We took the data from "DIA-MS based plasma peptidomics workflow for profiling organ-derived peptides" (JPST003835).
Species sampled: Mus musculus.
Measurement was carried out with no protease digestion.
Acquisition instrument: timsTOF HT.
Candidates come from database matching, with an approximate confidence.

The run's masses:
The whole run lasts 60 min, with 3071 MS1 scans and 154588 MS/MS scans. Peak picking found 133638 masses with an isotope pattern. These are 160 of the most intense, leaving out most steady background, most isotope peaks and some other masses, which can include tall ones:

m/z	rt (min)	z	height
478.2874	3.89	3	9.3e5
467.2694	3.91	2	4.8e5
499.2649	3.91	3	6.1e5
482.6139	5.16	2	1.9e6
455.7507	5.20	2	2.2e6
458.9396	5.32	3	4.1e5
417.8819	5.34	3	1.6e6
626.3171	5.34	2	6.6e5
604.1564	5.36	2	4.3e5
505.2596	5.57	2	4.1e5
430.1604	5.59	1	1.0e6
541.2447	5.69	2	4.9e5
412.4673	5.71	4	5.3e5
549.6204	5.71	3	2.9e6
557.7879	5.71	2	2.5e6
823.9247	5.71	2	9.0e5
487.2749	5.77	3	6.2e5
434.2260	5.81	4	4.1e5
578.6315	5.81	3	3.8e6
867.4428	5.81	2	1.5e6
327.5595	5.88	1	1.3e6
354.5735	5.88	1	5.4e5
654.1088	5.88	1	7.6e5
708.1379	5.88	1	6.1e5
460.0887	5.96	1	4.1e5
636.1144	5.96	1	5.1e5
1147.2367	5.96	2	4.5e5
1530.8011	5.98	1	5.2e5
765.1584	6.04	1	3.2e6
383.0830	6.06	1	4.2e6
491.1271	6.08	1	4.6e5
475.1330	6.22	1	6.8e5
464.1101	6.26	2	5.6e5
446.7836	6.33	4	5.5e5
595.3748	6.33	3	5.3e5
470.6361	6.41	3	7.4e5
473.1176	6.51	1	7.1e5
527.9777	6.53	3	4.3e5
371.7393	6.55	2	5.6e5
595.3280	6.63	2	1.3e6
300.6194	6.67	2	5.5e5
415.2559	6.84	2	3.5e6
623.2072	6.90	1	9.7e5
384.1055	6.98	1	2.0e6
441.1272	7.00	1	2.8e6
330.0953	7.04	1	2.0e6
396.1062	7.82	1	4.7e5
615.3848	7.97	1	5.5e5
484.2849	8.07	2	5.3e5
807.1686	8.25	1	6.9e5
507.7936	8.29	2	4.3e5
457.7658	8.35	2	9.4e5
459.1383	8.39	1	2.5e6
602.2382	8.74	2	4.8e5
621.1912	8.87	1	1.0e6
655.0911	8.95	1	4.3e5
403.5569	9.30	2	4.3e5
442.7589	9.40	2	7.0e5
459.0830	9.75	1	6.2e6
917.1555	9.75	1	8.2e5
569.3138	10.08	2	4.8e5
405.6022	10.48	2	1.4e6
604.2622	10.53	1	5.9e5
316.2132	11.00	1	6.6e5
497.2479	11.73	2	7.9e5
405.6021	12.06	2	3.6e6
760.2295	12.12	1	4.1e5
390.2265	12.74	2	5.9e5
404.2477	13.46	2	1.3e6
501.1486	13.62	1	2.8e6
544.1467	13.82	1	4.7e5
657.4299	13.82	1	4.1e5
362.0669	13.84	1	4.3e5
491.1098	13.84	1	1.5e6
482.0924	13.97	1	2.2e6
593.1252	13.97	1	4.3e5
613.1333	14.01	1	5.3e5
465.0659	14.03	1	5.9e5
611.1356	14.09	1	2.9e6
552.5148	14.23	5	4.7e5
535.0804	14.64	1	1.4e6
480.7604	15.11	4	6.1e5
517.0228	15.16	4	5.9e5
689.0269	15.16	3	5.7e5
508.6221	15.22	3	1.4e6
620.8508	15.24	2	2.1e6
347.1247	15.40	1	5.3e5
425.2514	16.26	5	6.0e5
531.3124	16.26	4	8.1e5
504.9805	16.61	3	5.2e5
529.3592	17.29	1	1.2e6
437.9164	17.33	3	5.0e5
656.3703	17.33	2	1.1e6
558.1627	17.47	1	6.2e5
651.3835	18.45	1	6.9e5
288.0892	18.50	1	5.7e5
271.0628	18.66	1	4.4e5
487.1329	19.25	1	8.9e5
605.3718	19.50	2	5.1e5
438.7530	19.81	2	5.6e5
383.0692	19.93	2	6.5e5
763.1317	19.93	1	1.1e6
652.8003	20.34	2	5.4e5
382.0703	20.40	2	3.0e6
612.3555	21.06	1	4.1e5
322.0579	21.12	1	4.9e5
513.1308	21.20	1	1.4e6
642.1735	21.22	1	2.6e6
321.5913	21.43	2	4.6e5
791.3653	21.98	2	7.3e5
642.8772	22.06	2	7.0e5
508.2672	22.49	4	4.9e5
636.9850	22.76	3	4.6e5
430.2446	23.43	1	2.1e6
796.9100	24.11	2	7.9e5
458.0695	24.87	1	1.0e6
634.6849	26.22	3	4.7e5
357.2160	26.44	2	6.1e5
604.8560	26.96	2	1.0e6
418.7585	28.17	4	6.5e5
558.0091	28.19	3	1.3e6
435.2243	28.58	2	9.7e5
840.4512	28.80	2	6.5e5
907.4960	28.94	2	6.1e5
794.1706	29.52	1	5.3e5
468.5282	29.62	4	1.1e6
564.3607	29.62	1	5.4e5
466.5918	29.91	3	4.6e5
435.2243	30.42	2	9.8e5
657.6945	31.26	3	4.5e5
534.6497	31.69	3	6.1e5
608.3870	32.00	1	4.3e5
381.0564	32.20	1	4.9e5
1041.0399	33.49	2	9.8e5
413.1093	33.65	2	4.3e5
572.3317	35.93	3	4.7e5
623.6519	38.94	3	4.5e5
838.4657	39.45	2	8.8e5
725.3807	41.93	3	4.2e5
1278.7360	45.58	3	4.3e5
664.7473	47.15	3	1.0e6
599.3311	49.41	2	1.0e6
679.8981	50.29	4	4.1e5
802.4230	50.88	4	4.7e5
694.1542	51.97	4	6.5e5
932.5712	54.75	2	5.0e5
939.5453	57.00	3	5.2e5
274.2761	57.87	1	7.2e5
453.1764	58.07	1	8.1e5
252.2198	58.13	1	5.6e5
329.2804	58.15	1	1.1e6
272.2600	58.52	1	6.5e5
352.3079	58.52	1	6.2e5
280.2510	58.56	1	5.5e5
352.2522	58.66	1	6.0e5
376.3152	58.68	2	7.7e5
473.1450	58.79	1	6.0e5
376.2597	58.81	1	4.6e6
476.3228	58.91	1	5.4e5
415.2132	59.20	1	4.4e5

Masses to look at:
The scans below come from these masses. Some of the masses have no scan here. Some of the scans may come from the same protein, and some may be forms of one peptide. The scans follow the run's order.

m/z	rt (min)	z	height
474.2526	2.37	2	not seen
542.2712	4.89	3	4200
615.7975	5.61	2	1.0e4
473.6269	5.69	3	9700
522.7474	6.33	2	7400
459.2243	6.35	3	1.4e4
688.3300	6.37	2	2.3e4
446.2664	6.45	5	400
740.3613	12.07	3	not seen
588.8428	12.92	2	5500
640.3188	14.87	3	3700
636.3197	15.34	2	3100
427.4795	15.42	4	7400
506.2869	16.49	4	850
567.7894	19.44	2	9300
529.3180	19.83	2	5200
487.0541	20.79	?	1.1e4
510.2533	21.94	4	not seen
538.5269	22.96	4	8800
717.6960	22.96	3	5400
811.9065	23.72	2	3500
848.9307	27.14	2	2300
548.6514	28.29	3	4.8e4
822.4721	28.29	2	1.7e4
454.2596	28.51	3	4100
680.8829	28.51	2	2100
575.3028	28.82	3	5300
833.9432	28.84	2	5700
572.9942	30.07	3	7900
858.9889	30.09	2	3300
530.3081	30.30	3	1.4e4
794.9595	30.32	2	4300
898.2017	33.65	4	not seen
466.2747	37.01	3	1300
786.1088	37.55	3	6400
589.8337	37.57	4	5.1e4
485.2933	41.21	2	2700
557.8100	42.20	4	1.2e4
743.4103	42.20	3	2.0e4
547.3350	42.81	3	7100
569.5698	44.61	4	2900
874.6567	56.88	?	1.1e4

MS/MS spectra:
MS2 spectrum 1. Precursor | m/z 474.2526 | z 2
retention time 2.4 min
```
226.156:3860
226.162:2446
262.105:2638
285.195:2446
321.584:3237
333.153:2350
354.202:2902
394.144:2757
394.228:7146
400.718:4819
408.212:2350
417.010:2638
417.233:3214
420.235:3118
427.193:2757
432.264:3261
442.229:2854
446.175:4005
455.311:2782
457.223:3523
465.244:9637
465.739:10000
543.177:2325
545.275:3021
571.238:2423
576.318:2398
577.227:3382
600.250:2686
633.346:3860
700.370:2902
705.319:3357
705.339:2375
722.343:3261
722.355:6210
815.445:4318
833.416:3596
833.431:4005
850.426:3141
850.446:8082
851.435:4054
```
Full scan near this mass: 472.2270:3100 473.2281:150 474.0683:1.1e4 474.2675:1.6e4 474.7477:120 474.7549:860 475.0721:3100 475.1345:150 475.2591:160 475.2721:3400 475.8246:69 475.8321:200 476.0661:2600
Matched peaks: b2 = 226.156, y2 = 262.105, prec-H2O++ = 465.244, prec-NH3++ = 465.739, y5-NH3 = 577.227, y6-NH3 = 705.319, y6 = 722.343, b7 = 815.445, y7-NH3 = 833.416, y7 = 850.446
Leading candidate: PKKFQGEN
Posterior probability: 0.98

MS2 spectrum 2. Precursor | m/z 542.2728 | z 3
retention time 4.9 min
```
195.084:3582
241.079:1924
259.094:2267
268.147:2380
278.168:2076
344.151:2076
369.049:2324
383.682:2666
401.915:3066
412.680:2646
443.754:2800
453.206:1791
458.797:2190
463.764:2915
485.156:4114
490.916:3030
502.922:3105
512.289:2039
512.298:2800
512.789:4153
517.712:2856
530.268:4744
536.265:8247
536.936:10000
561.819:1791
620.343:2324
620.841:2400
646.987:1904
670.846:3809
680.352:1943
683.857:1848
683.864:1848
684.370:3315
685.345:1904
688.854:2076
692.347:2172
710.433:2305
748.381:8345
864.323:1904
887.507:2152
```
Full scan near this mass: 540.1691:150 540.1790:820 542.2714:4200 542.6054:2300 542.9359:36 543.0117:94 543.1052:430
Matched peaks: b2-H2O = 241.079, b2 = 259.094, y7++ = 463.764, b4-H2O = 485.156, y8++ = 512.289, prec-H2O+++ = 536.265, y9++ = 561.819, y11++ = 683.857, y12++ = 748.381
Leading candidate: EEEDVPKQKERTH
Posterior probability: 0.90

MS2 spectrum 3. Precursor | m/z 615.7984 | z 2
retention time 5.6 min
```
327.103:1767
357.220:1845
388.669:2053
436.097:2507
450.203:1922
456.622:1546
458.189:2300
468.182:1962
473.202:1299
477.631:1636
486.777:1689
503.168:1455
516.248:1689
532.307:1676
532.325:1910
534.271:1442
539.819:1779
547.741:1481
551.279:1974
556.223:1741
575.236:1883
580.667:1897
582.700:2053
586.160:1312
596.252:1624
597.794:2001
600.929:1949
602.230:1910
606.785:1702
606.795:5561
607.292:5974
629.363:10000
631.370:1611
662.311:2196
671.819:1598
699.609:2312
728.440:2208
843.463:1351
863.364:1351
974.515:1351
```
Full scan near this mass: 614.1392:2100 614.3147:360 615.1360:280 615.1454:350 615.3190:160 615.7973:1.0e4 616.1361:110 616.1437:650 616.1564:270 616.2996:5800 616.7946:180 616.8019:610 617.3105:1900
Matched peaks: b4 = 503.168, y4 = 532.307, y9++ = 551.279, b5 = 602.230, prec-H2O++ = 606.795, prec-NH3++ = 607.292, y5 = 629.363, y6 = 728.440, y7 = 843.463
Leading candidate: EEEDVPKQKE
Posterior probability: 0.99

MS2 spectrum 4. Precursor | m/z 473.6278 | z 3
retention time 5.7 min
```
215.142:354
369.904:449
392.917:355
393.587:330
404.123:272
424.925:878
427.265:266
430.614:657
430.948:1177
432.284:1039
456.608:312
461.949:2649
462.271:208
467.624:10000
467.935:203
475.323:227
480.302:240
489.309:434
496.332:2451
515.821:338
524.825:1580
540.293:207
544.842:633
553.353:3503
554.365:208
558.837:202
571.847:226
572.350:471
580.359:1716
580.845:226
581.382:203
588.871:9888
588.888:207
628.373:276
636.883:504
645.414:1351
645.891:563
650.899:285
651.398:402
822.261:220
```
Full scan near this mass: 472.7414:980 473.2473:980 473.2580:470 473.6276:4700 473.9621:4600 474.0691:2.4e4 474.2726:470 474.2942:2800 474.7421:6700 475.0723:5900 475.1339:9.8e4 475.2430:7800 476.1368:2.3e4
Matched peaks: a2 = 215.142, y9+++ = 392.917, internal LANK = 427.265, y10+++ = 430.614, y6++ = 432.284, prec-H2O+++ = 467.624, y7++ = 496.332, y8-NH3++ = 544.842, y8++ = 553.353, b9++ = 558.837, y9-NH3++ = 580.359, y9++ = 588.871, b10-NH3++ = 628.373, b10++ = 636.883, y10++ = 645.414
Leading candidate: ELANKIYKRRK
Posterior probability: 0.99

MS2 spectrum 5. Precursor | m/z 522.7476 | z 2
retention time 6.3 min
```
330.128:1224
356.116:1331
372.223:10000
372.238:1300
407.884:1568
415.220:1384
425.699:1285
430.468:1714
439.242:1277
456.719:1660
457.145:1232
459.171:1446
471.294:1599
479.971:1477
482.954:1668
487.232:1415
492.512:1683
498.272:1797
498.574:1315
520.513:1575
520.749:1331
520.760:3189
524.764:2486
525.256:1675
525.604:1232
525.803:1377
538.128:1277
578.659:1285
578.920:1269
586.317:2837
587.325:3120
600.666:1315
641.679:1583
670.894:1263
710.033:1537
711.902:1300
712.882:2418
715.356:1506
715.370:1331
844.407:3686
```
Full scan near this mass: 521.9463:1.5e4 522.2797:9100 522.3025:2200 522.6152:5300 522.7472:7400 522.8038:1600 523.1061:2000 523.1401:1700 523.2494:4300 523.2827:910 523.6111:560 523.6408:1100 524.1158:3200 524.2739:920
Matched peaks: b3 = 330.128, y3 = 372.223, b4 = 459.171, y4 = 471.294, y8++ = 487.232, y5 = 586.317, y6 = 715.356, y7 = 844.407
Leading candidate: AEEEDVPKQ
Posterior probability: 0.99

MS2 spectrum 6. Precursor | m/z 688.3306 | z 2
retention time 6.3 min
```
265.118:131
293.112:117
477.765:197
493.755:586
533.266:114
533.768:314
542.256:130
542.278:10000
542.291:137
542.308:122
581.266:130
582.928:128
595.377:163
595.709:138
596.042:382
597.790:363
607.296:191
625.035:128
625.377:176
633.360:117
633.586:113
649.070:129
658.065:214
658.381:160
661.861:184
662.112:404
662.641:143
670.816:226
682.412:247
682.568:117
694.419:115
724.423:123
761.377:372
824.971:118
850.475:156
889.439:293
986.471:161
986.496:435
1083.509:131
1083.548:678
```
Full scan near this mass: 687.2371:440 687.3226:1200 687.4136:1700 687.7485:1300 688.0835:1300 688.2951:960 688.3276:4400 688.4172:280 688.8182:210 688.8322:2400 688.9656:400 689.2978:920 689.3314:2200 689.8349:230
Matched peaks: a2 = 265.118, b2 = 293.112, y8++ = 493.755, y9-H2O++ = 533.266, y9-NH3++ = 533.768, y9++ = 542.278, y10-H2O++ = 597.790, y6 = 761.377, y7 = 889.439, y8 = 986.496, y9 = 1083.548
Leading candidate: YEPPQEEKRAE
Posterior probability: 0.90

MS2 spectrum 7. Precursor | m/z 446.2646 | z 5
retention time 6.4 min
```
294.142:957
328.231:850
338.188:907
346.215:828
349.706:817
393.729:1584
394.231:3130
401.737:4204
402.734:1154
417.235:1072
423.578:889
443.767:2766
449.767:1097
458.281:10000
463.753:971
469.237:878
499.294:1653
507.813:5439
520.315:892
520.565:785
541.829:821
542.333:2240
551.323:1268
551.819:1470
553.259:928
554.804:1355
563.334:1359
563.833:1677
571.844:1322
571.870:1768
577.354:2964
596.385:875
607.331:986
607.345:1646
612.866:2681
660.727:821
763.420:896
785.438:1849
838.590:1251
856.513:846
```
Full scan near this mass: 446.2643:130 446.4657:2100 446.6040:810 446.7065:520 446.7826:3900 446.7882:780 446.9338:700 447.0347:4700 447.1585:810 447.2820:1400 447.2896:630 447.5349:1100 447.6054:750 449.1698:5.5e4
Matched peaks: y7++ = 401.737, y8-NH3++ = 449.767, y8++ = 458.281, y9++ = 507.813, y10-NH3++ = 563.334, y10-NH3++ M+1 = 563.833, y10++ = 571.844, b11++ = 607.345, y7-NH3 = 785.438
Leading candidate: MVKAKKAAQEQVLNASRARK
Posterior probability: 0.60
Alternative assignments: something else - 0.40

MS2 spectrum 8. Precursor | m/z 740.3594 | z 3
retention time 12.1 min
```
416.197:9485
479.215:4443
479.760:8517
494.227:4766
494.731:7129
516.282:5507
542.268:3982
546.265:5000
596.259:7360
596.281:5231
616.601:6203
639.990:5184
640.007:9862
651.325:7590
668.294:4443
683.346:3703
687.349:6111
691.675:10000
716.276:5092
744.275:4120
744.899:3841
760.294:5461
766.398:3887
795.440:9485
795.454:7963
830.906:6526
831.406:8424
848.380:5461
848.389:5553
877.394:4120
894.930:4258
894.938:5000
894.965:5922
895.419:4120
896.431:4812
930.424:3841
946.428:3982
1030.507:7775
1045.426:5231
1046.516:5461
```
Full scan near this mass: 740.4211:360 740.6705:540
Matched peaks: y7++ = 479.760, b10-H2O++ = 494.227, b5-H2O = 542.268, y12++ = 651.325, y6 = 795.440, y17++ = 894.930, b11-NH3 = 1045.426
Leading candidate: SSQKEESAASGGAAYSKRYLE
Posterior probability: 0.60
Alternative assignments: something else - 0.40

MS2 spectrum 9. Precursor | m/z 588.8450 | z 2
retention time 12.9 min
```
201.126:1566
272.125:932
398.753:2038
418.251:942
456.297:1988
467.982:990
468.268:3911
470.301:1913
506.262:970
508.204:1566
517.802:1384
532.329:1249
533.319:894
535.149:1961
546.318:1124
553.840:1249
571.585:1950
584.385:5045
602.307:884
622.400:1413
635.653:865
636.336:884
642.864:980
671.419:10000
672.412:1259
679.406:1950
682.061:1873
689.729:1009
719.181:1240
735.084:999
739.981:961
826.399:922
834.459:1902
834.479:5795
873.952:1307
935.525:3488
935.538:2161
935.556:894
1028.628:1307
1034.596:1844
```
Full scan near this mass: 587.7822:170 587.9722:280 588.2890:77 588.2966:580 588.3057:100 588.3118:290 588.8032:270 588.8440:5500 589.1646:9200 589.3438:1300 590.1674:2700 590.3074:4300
Matched peaks: y4 = 456.297, y8++ = 468.268, b5 = 506.262, y9++ = 517.802, y5 = 584.385, y6 = 671.419, y7 = 834.479, y8 = 935.525, y9 = 1034.596
Leading candidate: AAVTYSKPRLA
Posterior probability: 0.99

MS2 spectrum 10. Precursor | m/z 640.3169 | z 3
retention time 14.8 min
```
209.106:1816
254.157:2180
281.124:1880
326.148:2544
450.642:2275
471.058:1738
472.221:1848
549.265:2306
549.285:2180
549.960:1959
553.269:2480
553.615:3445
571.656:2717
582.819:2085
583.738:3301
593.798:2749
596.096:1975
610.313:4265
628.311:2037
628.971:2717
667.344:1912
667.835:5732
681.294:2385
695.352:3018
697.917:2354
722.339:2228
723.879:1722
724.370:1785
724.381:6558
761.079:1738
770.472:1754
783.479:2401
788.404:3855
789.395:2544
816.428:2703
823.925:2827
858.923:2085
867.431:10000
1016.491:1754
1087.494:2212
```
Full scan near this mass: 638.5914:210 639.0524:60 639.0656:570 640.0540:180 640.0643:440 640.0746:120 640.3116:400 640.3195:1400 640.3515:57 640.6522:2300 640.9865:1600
Matched peaks: b4-H2O = 326.148, y5 = 549.265, y11++ = 593.798, y12++ = 667.344, y13++ = 723.879, y14++ = 788.404, y15++ = 823.925, y16-NH3++ = 858.923, y16++ = 867.431, y9 = 1016.491
Leading candidate: GQSAELFVAKHAMHQAGH
Posterior probability: 0.90

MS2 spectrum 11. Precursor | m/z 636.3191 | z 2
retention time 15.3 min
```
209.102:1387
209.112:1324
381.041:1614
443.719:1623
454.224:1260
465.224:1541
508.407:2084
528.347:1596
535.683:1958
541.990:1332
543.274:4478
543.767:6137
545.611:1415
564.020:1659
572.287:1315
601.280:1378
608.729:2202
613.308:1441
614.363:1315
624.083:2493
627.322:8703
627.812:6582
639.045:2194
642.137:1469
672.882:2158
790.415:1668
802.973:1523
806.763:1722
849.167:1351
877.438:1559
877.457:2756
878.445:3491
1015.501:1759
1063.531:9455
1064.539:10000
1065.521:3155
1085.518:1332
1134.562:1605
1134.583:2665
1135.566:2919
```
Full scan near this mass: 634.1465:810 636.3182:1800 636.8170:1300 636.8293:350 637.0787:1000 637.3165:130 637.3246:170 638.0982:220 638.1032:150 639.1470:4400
Matched peaks: b2 = 209.102, b7++ = 443.719, b9++ = 543.274, prec-H2O++ = 627.322, prec-NH3++ = 627.812, y7 = 790.415, y8 = 877.457, y9 = 1063.531, y9 M+1 = 1064.539, b9 = 1085.518, y10 = 1134.562
Leading candidate: HAWSTFRQAPA
Posterior probability: 0.99

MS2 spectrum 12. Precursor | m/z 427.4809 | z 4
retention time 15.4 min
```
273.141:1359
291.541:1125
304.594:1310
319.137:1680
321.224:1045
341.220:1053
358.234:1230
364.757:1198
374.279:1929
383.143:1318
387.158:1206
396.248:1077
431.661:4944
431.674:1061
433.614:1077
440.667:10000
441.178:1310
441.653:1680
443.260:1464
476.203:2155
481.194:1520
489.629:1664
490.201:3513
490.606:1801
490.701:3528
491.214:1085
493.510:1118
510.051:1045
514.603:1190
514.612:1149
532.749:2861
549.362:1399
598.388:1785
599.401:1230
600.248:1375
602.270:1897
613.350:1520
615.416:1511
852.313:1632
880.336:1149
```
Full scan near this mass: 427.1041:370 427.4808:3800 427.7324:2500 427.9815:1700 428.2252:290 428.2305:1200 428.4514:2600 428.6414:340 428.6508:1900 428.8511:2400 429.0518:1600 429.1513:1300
Matched peaks: internal VIQ = 341.220, y6++ = 364.757, y3 = 374.279, b7-H2O++ = 431.661, b7++ = 440.667, b4-H2O = 481.194, b8++ = 490.201, b8++ M+1 = 490.701, y5-NH3 = 598.388, b10-NH3++ = 602.270, y5 = 615.416, b7 = 880.336
Leading candidate: HTMEHEDVIQIVKK
Posterior probability: 0.90

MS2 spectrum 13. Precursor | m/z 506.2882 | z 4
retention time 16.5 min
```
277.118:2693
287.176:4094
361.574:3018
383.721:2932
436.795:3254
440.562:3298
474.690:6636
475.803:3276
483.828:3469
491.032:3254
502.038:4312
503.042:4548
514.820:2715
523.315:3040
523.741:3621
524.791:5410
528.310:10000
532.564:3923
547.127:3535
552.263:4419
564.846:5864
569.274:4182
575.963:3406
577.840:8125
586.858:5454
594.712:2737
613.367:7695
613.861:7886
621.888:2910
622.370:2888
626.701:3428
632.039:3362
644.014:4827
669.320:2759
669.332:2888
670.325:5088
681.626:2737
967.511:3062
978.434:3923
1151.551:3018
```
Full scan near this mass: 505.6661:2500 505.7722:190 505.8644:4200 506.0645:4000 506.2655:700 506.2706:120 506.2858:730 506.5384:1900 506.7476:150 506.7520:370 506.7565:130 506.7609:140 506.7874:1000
Matched peaks: prec-NH3++++ = 502.038, y9-H2O++ = 524.791, b10++ = 528.310, b11++ = 577.840, b12++ = 613.367, y5 = 669.320, y8 = 967.511
Leading candidate: GGFRPSRVVVVAKTTRYE
Posterior probability: 0.60
Alternative assignments: something else - 0.40

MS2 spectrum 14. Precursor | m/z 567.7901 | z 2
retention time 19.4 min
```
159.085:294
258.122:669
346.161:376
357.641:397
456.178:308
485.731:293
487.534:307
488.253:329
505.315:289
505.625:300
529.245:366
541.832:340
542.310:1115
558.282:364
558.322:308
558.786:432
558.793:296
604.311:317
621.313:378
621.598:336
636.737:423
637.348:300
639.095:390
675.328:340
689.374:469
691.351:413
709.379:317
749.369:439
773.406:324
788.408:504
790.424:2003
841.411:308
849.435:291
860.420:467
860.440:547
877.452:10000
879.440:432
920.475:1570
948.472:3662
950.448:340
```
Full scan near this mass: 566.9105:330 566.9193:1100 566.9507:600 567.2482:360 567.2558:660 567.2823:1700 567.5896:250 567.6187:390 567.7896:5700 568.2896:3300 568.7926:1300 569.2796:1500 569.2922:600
Compared with scan 11, the neutral mass is about 137.06 Da lighter. Recurring here: scan 11's y7 and y8. Moved by the same mass: that scan's b9 to 948.472 (b8 here).
Matched peaks: b2 = 258.122, y5 = 542.310, prec-H2O++ = 558.786, y6 = 689.374, b6 = 749.369, y7-NH3 = 773.406, y7 = 790.424, b7-NH3 = 860.420, y8 = 877.452, a8 = 920.475, b8 = 948.472
Leading candidate: AWSTFRQAPA
Posterior probability: 0.99

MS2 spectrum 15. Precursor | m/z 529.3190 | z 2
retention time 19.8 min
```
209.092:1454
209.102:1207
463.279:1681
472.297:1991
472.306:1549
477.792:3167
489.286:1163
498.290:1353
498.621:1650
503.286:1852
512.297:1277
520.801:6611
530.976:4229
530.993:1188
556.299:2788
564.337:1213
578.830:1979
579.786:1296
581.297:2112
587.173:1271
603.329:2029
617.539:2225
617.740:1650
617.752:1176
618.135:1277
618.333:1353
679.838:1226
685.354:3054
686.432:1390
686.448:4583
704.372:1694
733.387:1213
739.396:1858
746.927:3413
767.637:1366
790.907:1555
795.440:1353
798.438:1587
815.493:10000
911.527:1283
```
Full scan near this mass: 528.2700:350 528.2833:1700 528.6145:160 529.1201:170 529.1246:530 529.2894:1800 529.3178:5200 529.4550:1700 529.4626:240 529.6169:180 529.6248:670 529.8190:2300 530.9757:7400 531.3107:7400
Matched peaks: y8++ = 472.297, prec-NH3++ = 520.801, b6 = 685.354, y6 = 686.448, b7 = 798.438, y7 = 815.493, b8 = 911.527
Leading candidate: NKEALELLK
Posterior probability: 0.99

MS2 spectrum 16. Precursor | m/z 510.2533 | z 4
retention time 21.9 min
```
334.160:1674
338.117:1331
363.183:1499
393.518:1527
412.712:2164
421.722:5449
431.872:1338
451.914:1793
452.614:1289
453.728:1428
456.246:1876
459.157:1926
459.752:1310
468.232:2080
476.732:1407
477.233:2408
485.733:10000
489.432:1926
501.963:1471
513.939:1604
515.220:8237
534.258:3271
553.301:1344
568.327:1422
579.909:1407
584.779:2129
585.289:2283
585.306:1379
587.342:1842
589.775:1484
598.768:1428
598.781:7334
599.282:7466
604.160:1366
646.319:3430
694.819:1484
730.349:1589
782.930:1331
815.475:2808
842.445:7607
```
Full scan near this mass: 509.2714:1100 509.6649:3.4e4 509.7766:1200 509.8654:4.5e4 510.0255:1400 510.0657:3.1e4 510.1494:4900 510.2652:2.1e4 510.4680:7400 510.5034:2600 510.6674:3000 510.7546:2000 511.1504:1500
Matched peaks: y7-H2O++ = 412.712, y7++ = 421.722, b12+++ = 431.872, internal PTKE = 456.246, b9-H2O++ = 476.732, y8-H2O++ = 477.233, b9++ = 485.733, b5 = 515.220, b10++ = 534.258, internal PTKEP = 553.301, b11-H2O++ = 589.775, b11++ = 598.781, b11++ M+1 = 599.282, y5 = 646.319, y7 = 842.445
Leading candidate: ERGGDPTKEPEPVVHYDI
Posterior probability: 0.90

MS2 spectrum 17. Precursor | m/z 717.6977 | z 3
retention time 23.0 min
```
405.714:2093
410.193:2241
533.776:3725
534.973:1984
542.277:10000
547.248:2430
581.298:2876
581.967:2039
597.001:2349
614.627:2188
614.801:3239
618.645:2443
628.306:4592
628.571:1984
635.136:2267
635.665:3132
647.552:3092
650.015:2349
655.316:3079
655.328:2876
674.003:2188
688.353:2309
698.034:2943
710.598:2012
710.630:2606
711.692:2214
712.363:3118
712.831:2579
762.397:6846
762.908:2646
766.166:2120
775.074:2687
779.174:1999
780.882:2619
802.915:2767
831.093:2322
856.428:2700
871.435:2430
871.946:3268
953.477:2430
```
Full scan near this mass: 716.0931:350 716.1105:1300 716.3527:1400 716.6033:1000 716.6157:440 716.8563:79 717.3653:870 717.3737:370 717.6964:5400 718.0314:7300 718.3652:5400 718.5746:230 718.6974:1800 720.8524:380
Against scan 16, the neutral mass is about 113.09 Da heavier. Shifted by that mass, divided by the ion's charge: that scan's b5 to 628.306 (b6 here), b9++ to 542.277 (b10++ here), b11++ to 655.328 (b12++ here).
Matched peaks: y3 = 410.193, b10++ = 542.277, y4 = 547.248, b6 = 628.306, b12++ = 655.328, prec-H2O+++ = 711.692, y13++ = 762.397, b15++ = 802.915, b16++ = 871.435, y8-H2O = 953.477
Leading candidate: LERGGDPTKEPEPVVHYDI
Posterior probability: 0.90

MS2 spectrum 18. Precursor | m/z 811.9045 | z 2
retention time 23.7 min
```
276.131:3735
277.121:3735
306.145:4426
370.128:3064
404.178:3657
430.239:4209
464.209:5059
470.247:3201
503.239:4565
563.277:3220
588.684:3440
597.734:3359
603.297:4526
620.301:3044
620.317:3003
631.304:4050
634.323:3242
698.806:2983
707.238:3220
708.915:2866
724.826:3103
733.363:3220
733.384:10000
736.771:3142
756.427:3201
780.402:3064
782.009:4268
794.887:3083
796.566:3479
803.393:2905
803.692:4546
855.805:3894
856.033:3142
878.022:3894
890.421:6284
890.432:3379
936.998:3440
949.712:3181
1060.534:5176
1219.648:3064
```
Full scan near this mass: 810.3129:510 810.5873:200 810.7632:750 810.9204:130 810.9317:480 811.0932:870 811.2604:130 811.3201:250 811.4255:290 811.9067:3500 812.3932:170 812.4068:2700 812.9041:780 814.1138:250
Matched peaks: b3 = 306.145, y3 = 404.178, b5 = 464.209, y4 = 503.239, b6 = 563.277, b7 = 620.301, y5 = 631.304, b8 = 733.384, prec-NH3++ = 803.393, y8 = 890.421, y10 = 1060.534, b13 = 1219.648
Leading candidate: AYASAVGIGTTQVQQE
Posterior probability: 0.99

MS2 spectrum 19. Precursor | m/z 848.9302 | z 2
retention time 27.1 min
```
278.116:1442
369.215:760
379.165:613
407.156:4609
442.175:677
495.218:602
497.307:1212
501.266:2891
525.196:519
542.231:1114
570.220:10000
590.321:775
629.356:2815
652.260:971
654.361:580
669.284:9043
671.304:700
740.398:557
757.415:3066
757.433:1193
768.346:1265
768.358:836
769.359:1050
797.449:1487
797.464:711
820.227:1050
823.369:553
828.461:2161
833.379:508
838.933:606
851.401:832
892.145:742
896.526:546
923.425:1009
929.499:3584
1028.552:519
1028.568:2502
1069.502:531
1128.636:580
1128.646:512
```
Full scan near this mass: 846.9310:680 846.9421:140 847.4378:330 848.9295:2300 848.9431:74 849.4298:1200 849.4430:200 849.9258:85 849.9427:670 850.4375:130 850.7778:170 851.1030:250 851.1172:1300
Matched peaks: internal PTAV = 369.215, a3 = 379.165, b3 = 407.156, y5 = 501.266, b4 = 570.220, y6 = 629.356, b5-NH3 = 652.260, b5 = 669.284, y7-NH3 = 740.398, y7 = 757.415, b6 = 768.358, y8 = 828.461, b7-H2O = 851.401, b8-NH3 = 923.425, y9 = 929.499, y10 = 1028.568
Leading candidate: [Acetyl]-SYNYVVTAQKPTAVN
Posterior probability: 0.99

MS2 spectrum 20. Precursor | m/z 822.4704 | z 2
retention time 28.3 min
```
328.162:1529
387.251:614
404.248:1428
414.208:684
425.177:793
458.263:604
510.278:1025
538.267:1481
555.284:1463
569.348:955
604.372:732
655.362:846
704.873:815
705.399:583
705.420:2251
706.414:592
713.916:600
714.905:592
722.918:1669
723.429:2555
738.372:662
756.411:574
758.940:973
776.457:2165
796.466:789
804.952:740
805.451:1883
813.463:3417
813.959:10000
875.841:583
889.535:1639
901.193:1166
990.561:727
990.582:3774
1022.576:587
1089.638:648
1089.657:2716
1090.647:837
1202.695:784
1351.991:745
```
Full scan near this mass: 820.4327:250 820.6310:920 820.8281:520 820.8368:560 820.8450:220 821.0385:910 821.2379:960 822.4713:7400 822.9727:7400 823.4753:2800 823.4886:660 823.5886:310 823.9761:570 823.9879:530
Matched peaks: b3 = 328.162, y3 = 404.248, b4-NH3 = 425.177, internal SIKE = 458.263, b5-NH3 = 538.267, b5 = 555.284, y5 = 604.372, y6 = 705.420, y13-H2O++ = 713.916, y13++ = 722.918, b7-NH3 = 738.372, y7 = 776.457, prec-H2O++ = 813.463, prec-NH3++ = 813.959, y8 = 889.535, y9 = 990.582, b10-H2O = 1022.576, y10 = 1089.657
Leading candidate: QAQNIVTLATSIKEK
Posterior probability: 0.99

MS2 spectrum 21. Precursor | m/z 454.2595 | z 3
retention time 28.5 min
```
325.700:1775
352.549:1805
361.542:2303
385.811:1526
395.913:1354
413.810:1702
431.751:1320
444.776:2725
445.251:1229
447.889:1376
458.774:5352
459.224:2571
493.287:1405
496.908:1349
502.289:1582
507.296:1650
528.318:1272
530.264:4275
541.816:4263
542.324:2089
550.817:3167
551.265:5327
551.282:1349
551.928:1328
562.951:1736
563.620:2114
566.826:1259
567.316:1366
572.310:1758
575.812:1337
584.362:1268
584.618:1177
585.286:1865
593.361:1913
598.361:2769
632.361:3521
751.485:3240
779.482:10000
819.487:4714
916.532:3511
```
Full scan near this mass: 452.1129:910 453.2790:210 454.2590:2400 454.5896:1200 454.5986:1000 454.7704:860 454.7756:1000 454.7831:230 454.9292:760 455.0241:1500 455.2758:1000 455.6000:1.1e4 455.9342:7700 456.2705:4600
Matched peaks: b8++ = 458.774, b9++ = 507.296, b10-H2O++ = 541.816, b10++ = 550.817, y10++ = 575.812, b11-H2O++ = 598.361, y11++ = 632.361, a7 = 751.485, b7 = 779.482, b8 = 916.532
Leading candidate: PLARDLLHPSLE
Posterior probability: 0.99

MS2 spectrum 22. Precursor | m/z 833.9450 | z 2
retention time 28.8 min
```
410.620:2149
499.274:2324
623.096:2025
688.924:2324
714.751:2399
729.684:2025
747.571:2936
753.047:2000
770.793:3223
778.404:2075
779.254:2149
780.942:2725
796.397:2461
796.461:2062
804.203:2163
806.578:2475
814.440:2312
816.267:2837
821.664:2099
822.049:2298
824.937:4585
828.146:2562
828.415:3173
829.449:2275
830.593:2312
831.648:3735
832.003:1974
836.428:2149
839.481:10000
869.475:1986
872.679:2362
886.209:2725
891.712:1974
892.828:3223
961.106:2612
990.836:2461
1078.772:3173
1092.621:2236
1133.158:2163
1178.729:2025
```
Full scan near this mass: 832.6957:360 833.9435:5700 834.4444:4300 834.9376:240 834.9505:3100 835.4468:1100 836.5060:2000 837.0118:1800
Matched peaks: prec-H2O++ = 824.937, b7 = 828.415, y8 = 839.481, y11 = 1092.621
Leading candidate: EKWMGPVPPTANARL
Posterior probability: 0.60
Alternative assignments: something else - 0.40

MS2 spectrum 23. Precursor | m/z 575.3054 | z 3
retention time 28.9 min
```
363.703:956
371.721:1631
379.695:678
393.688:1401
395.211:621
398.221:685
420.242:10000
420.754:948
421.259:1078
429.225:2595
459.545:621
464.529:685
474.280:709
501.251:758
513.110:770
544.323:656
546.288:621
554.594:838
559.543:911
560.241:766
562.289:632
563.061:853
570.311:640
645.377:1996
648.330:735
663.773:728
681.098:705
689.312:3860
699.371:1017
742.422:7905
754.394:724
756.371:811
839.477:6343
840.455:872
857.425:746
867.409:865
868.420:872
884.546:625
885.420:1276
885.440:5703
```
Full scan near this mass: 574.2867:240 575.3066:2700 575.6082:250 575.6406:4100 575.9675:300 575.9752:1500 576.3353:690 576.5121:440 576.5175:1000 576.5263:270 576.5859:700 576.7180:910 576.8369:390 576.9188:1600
Matched peaks: y7++ = 371.721, b7++ = 393.688, y8++ = 420.242, b4 = 501.251, y5 = 544.323, y6 = 645.377, b6 = 689.312, y7 = 742.422, y8 = 839.477, b8-H2O = 867.409, b8-NH3 = 868.420, b8 = 885.420
Leading candidate: GEKWMGPVPPTANARL
Posterior probability: 0.90

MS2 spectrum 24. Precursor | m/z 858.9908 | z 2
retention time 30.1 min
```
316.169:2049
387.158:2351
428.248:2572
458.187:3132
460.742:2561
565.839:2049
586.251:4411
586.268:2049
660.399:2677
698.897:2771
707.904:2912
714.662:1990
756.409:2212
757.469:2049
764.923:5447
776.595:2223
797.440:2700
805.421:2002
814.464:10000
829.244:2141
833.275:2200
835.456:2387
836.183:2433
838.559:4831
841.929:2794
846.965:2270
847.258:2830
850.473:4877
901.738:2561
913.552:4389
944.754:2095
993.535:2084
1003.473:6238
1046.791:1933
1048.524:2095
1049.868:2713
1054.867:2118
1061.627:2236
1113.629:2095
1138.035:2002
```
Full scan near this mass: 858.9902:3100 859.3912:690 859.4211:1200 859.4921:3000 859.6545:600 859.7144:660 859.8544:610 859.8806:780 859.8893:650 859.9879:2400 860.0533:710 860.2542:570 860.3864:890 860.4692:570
Matched peaks: b4 = 428.248, b12-H2O++ = 698.897, b12++ = 707.904, b13-NH3++ = 756.409, b13++ = 764.923, y7 = 805.421, b14++ = 814.464, prec-NH3++ = 850.473
Leading candidate: SQVIKDKLFNQINVA
Posterior probability: 0.90

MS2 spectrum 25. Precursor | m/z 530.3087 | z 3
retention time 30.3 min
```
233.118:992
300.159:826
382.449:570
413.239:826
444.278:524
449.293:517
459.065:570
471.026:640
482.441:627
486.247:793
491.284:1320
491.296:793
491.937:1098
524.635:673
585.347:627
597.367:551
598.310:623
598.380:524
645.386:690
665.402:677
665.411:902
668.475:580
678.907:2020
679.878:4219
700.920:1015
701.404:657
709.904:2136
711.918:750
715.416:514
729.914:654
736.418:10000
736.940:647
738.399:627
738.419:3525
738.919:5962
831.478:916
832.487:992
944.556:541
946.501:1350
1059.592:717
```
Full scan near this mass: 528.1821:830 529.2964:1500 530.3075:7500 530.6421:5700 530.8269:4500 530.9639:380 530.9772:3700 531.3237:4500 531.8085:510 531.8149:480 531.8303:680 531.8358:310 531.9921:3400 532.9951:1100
Matched peaks: y2 = 233.118, b3 = 300.159, b4 = 413.239, prec-NH3+++ = 524.635, b12++ = 597.367, y12++ = 645.386, b13++ = 678.907, y13-NH3++ = 701.404, y13++ = 709.904, y14-NH3++ = 729.914, b14++ = 736.418, y14++ = 738.419, y14++ M+1 = 738.919
Leading candidate: IGEIIGKRGIVGYDV
Posterior probability: 0.99

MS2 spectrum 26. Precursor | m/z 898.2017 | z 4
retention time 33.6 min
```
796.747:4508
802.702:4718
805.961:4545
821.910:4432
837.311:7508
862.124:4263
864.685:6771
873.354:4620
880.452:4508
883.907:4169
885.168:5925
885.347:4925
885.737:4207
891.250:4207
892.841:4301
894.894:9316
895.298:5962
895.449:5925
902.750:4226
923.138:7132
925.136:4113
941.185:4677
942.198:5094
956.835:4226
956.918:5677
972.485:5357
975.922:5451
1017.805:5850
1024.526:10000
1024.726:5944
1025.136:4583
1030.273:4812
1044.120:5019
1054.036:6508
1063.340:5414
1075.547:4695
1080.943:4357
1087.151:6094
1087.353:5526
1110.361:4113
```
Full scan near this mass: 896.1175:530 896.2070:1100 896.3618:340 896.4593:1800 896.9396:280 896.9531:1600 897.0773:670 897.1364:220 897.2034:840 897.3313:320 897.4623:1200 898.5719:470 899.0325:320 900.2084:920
Matched peaks: -
Leading candidate: no peptide assigned

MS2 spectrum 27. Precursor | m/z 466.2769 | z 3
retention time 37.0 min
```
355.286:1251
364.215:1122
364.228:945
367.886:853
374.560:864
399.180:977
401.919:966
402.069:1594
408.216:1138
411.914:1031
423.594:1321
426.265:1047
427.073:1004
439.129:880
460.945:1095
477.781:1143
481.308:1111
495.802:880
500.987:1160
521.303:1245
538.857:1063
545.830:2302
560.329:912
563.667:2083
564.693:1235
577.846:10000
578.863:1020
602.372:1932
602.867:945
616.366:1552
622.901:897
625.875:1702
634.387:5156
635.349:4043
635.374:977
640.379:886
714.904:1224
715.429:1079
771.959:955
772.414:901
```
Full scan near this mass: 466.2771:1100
Matched peaks: y3 = 408.216, y8++ = 521.303, y9++ = 577.846, b10++ = 616.366, y10-NH3++ = 625.875, y10++ = 634.387, y5 = 635.349, y6 = 772.414
Leading candidate: [Acetyl]-SILRIHAREIF
Posterior probability: 0.99

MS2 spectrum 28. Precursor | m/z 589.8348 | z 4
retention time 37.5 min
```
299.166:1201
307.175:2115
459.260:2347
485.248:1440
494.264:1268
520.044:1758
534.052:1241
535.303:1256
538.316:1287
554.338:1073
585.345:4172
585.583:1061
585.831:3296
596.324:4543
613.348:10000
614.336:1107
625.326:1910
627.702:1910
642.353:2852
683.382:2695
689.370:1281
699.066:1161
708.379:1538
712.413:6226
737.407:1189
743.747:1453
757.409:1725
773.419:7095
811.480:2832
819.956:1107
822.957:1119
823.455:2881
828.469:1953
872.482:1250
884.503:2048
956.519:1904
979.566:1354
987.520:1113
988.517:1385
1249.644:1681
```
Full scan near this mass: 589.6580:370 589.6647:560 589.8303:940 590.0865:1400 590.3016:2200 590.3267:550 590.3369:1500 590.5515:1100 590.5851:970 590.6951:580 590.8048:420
Matched peaks: b5++ = 307.175, b4-NH3 = 459.260, internal TFVH = 485.248, b10++ = 554.338, a5 = 585.345, prec-NH3++++ = 585.583, b5-NH3 = 596.324, b5 = 613.348, y11++ = 625.326, y12++ = 689.370, b6 = 712.413, b14-H2O++ = 737.407, y14++ = 773.419, b7 = 811.480, b15++ = 819.956, y15++ = 822.957, y16++ = 872.482, b9 = 979.566, y11 = 1249.644
Leading candidate: KTFVHVVPAKPEGTFKLVDML
Posterior probability: 0.90

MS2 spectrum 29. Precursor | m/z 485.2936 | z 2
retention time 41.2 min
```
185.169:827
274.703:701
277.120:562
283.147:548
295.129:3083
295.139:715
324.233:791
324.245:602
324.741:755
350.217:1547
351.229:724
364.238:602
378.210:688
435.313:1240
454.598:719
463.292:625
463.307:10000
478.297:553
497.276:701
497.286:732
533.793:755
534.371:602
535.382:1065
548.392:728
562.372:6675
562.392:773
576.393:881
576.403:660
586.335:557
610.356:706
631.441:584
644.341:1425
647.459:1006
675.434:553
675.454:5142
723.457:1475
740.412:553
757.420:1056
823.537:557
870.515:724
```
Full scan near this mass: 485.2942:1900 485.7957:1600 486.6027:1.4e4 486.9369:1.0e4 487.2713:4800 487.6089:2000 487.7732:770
Matched peaks: y2-H2O = 277.120, y2 = 295.129, internal LHV = 350.217, b4 = 463.307, internal HVLF = 497.286, b5 = 562.372, y5 = 644.341, a6 = 647.459, b6 = 675.454, y6 = 757.420, y7 = 870.515
Leading candidate: VLLHVLFE
Posterior probability: 0.99

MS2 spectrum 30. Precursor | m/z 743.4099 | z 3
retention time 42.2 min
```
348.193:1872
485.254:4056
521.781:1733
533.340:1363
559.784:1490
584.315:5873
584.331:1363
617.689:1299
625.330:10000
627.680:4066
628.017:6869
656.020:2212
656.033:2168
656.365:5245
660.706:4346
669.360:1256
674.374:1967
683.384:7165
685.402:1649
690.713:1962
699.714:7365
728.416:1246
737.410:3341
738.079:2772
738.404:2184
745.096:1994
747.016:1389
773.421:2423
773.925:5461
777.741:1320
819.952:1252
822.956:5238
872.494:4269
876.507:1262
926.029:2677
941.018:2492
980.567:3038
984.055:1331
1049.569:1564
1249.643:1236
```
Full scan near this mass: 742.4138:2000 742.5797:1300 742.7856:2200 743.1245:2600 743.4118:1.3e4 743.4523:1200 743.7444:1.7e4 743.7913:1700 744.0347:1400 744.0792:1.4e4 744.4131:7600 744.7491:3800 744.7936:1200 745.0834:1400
Relative to scan 28, this peptide measures about 128.10 Da lighter. The peaks in common include scan 28's y11, y11++, y14++, y15++ and y16++. Moved by the same mass: that scan's b5 to 485.254 (b4 here), b6 to 584.315 (b5 here), b7 to 683.384 (b6 here).
Matched peaks: b3 = 348.193, b4 = 485.254, b5 = 584.315, y11++ = 625.330, y17+++ = 627.680, y17+++ M+1 = 628.017, y18+++ = 660.706, b6 = 683.384, prec-H2O+++ = 737.410, y14++ = 773.421, b15++ = 819.952, y15++ = 822.956, y16++ = 872.494, b16++ = 876.507, b17++ = 926.029, y17++ = 941.018, y11 = 1249.643
Leading candidate: TFVHVVPAKPEGTFKLVDML
Posterior probability: 0.90

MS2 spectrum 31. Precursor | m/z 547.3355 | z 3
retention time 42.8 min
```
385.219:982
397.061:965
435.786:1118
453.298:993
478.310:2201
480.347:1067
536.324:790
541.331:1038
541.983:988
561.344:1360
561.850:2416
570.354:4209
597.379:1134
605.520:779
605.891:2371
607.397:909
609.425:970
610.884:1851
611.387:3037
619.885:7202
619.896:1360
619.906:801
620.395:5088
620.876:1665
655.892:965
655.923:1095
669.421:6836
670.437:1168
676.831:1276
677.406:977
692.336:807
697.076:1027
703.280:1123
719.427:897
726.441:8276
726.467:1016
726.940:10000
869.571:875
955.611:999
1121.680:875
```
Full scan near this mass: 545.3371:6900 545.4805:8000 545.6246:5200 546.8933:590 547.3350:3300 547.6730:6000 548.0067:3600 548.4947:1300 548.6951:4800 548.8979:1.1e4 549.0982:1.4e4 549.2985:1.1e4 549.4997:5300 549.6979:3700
Matched peaks: b8++ = 478.310, prec-H2O+++ = 541.331, b10-H2O++ = 561.344, b10++ = 570.354, b11-H2O++ = 610.884, b11++ = 619.885, b12++ = 669.421, b13++ = 726.441, b13++ M+1 = 726.940, b8 = 955.611, b10-H2O = 1121.680
Leading candidate: KPRLLLFSPSVVNLG
Posterior probability: 0.90

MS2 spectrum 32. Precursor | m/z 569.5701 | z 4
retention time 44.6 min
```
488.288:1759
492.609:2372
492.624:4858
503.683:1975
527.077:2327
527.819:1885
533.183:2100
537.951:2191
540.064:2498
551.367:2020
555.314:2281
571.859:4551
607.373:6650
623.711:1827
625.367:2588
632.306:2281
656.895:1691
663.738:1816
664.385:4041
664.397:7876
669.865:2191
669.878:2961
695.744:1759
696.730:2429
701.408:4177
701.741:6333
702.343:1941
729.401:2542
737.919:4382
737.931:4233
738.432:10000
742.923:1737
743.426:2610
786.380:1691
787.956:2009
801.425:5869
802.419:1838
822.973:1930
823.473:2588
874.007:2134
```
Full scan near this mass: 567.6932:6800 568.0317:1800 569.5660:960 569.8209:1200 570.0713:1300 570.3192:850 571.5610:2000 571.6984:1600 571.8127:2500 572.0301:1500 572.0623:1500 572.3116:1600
Matched peaks: y9-NH3++ = 527.819, y10++ = 571.859, y11++ = 607.373, y17+++ = 625.367, y12++ = 664.397, y19+++ = 701.408, y19+++ M+1 = 701.741, b6 = 702.343, y13-NH3++ = 729.401, y13++ = 737.931, b7 = 801.425, y15++ = 822.973, y15++ M+1 = 823.473
Leading candidate: [Acetyl]-MDLKTAVFNAARDGKLRLLT
Posterior probability: 0.90

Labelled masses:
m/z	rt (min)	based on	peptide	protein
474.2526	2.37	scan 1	PKKFQGEN	Ccdc124
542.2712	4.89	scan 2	EEEDVPKQKERTH	Mrpl12
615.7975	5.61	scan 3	EEEDVPKQKE	Mrpl12
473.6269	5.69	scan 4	ELANKIYKRRK	Fdps
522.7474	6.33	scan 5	AEEEDVPKQ	Mrpl12
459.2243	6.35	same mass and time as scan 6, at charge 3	YEPPQEEKRAE	Mycbp
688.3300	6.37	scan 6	YEPPQEEKRAE	Mycbp
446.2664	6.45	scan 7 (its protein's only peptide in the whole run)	MVKAKKAAQEQVLNASRARK (uncertain)	Dnajc2, if the peptide is right (rests on one peptide)
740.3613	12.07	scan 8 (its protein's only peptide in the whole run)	SSQKEESAASGGAAYSKRYLE (uncertain)	Thrap3, if the peptide is right (rests on one peptide)
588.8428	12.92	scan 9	AAVTYSKPRLA	Atp5mg
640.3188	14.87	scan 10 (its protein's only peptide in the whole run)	GQSAELFVAKHAMHQAGH	Utp6 (rests on one peptide)
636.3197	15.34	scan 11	HAWSTFRQAPA	Flii
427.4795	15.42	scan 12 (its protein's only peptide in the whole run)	HTMEHEDVIQIVKK	Drg2 (rests on one peptide)
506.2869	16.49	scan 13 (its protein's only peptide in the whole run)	GGFRPSRVVVVAKTTRYE (uncertain)	Nadk2, if the peptide is right (rests on one peptide)
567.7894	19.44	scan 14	AWSTFRQAPA	Flii
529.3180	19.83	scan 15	NKEALELLK	Eno1
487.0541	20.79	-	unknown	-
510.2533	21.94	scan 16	ERGGDPTKEPEPVVHYDI	Ndufb8
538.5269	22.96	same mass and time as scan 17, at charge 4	LERGGDPTKEPEPVVHYDI	Ndufb8
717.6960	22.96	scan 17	LERGGDPTKEPEPVVHYDI	Ndufb8
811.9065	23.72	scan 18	AYASAVGIGTTQVQQE	Immt
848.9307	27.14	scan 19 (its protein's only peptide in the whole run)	[Acetyl]-SYNYVVTAQKPTAVN	Ddb1 (rests on one peptide)
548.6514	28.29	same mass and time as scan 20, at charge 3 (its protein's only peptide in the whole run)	QAQNIVTLATSIKEK	Clybl (rests on one peptide)
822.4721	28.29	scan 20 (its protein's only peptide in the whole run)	QAQNIVTLATSIKEK	Clybl (rests on one peptide)
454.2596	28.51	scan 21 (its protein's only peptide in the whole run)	PLARDLLHPSLE	Rps27l (rests on one peptide)
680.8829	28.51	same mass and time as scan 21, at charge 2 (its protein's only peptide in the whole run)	PLARDLLHPSLE	Rps27l (rests on one peptide)
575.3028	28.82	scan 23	GEKWMGPVPPTANARL	Gstk1
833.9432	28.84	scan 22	EKWMGPVPPTANARL (uncertain)	Gstk1, if the peptide is right
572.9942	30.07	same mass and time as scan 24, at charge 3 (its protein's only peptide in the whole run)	SQVIKDKLFNQINVA	Cops5 (rests on one peptide)
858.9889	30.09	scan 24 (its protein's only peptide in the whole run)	SQVIKDKLFNQINVA	Cops5 (rests on one peptide)
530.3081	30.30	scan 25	IGEIIGKRGIVGYDV	Atp5mg
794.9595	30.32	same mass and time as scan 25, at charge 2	IGEIIGKRGIVGYDV	Atp5mg
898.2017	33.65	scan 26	unknown	-
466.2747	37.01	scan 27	[Acetyl]-SILRIHAREIF	Eno1
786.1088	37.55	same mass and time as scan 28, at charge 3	KTFVHVVPAKPEGTFKLVDML	Mrpl27
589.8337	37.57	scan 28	KTFVHVVPAKPEGTFKLVDML	Mrpl27
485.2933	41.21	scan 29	VLLHVLFE	Nop56
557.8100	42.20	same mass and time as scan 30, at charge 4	TFVHVVPAKPEGTFKLVDML	Mrpl27
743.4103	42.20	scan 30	TFVHVVPAKPEGTFKLVDML	Mrpl27
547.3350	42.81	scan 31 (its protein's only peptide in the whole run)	KPRLLLFSPSVVNLG	C4a (or a close relative) (rests on one peptide)
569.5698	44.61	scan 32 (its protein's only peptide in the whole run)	[Acetyl]-MDLKTAVFNAARDGKLRLLT	Fem1c (rests on one peptide)
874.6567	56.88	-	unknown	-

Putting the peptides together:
- Scans 2, 3 and 5: 3 peptides of Large ribosomal subunit protein bL12m (Mrpl12, Q9DB15). These scans cover residues 119-132 of its 201 residues.
- Scans 9 and 25: 2 peptides of ATP synthase F(0) complex subunit g, mitochondrial (Atp5mg, Q9CPQ8). These scans cover residues 18-28 and 89-103 of its 103 residues.
- Scans 11 and 14: 2 peptides of Protein flightless-1 homolog (Flii, Q9JJ28). These scans cover residues 1261-1271 of its 1271 residues.
- Scans 15 and 27: 2 peptides of Alpha-enolase (Eno1, P17182). These scans cover residues 2-12 and 220-228 of its 434 residues.
- Scans 16 and 17: 2 peptides of NADH dehydrogenase [ubiquinone] 1 beta subcomplex subunit 8, mitochondrial (Ndufb8, Q9D6J5). These scans cover residues 168-186 of its 186 residues.
- Scans 28 and 30: 2 peptides of Large ribosomal subunit protein bL27m (Mrpl27, Q99N92). These scans cover residues 128-148 of its 148 residues.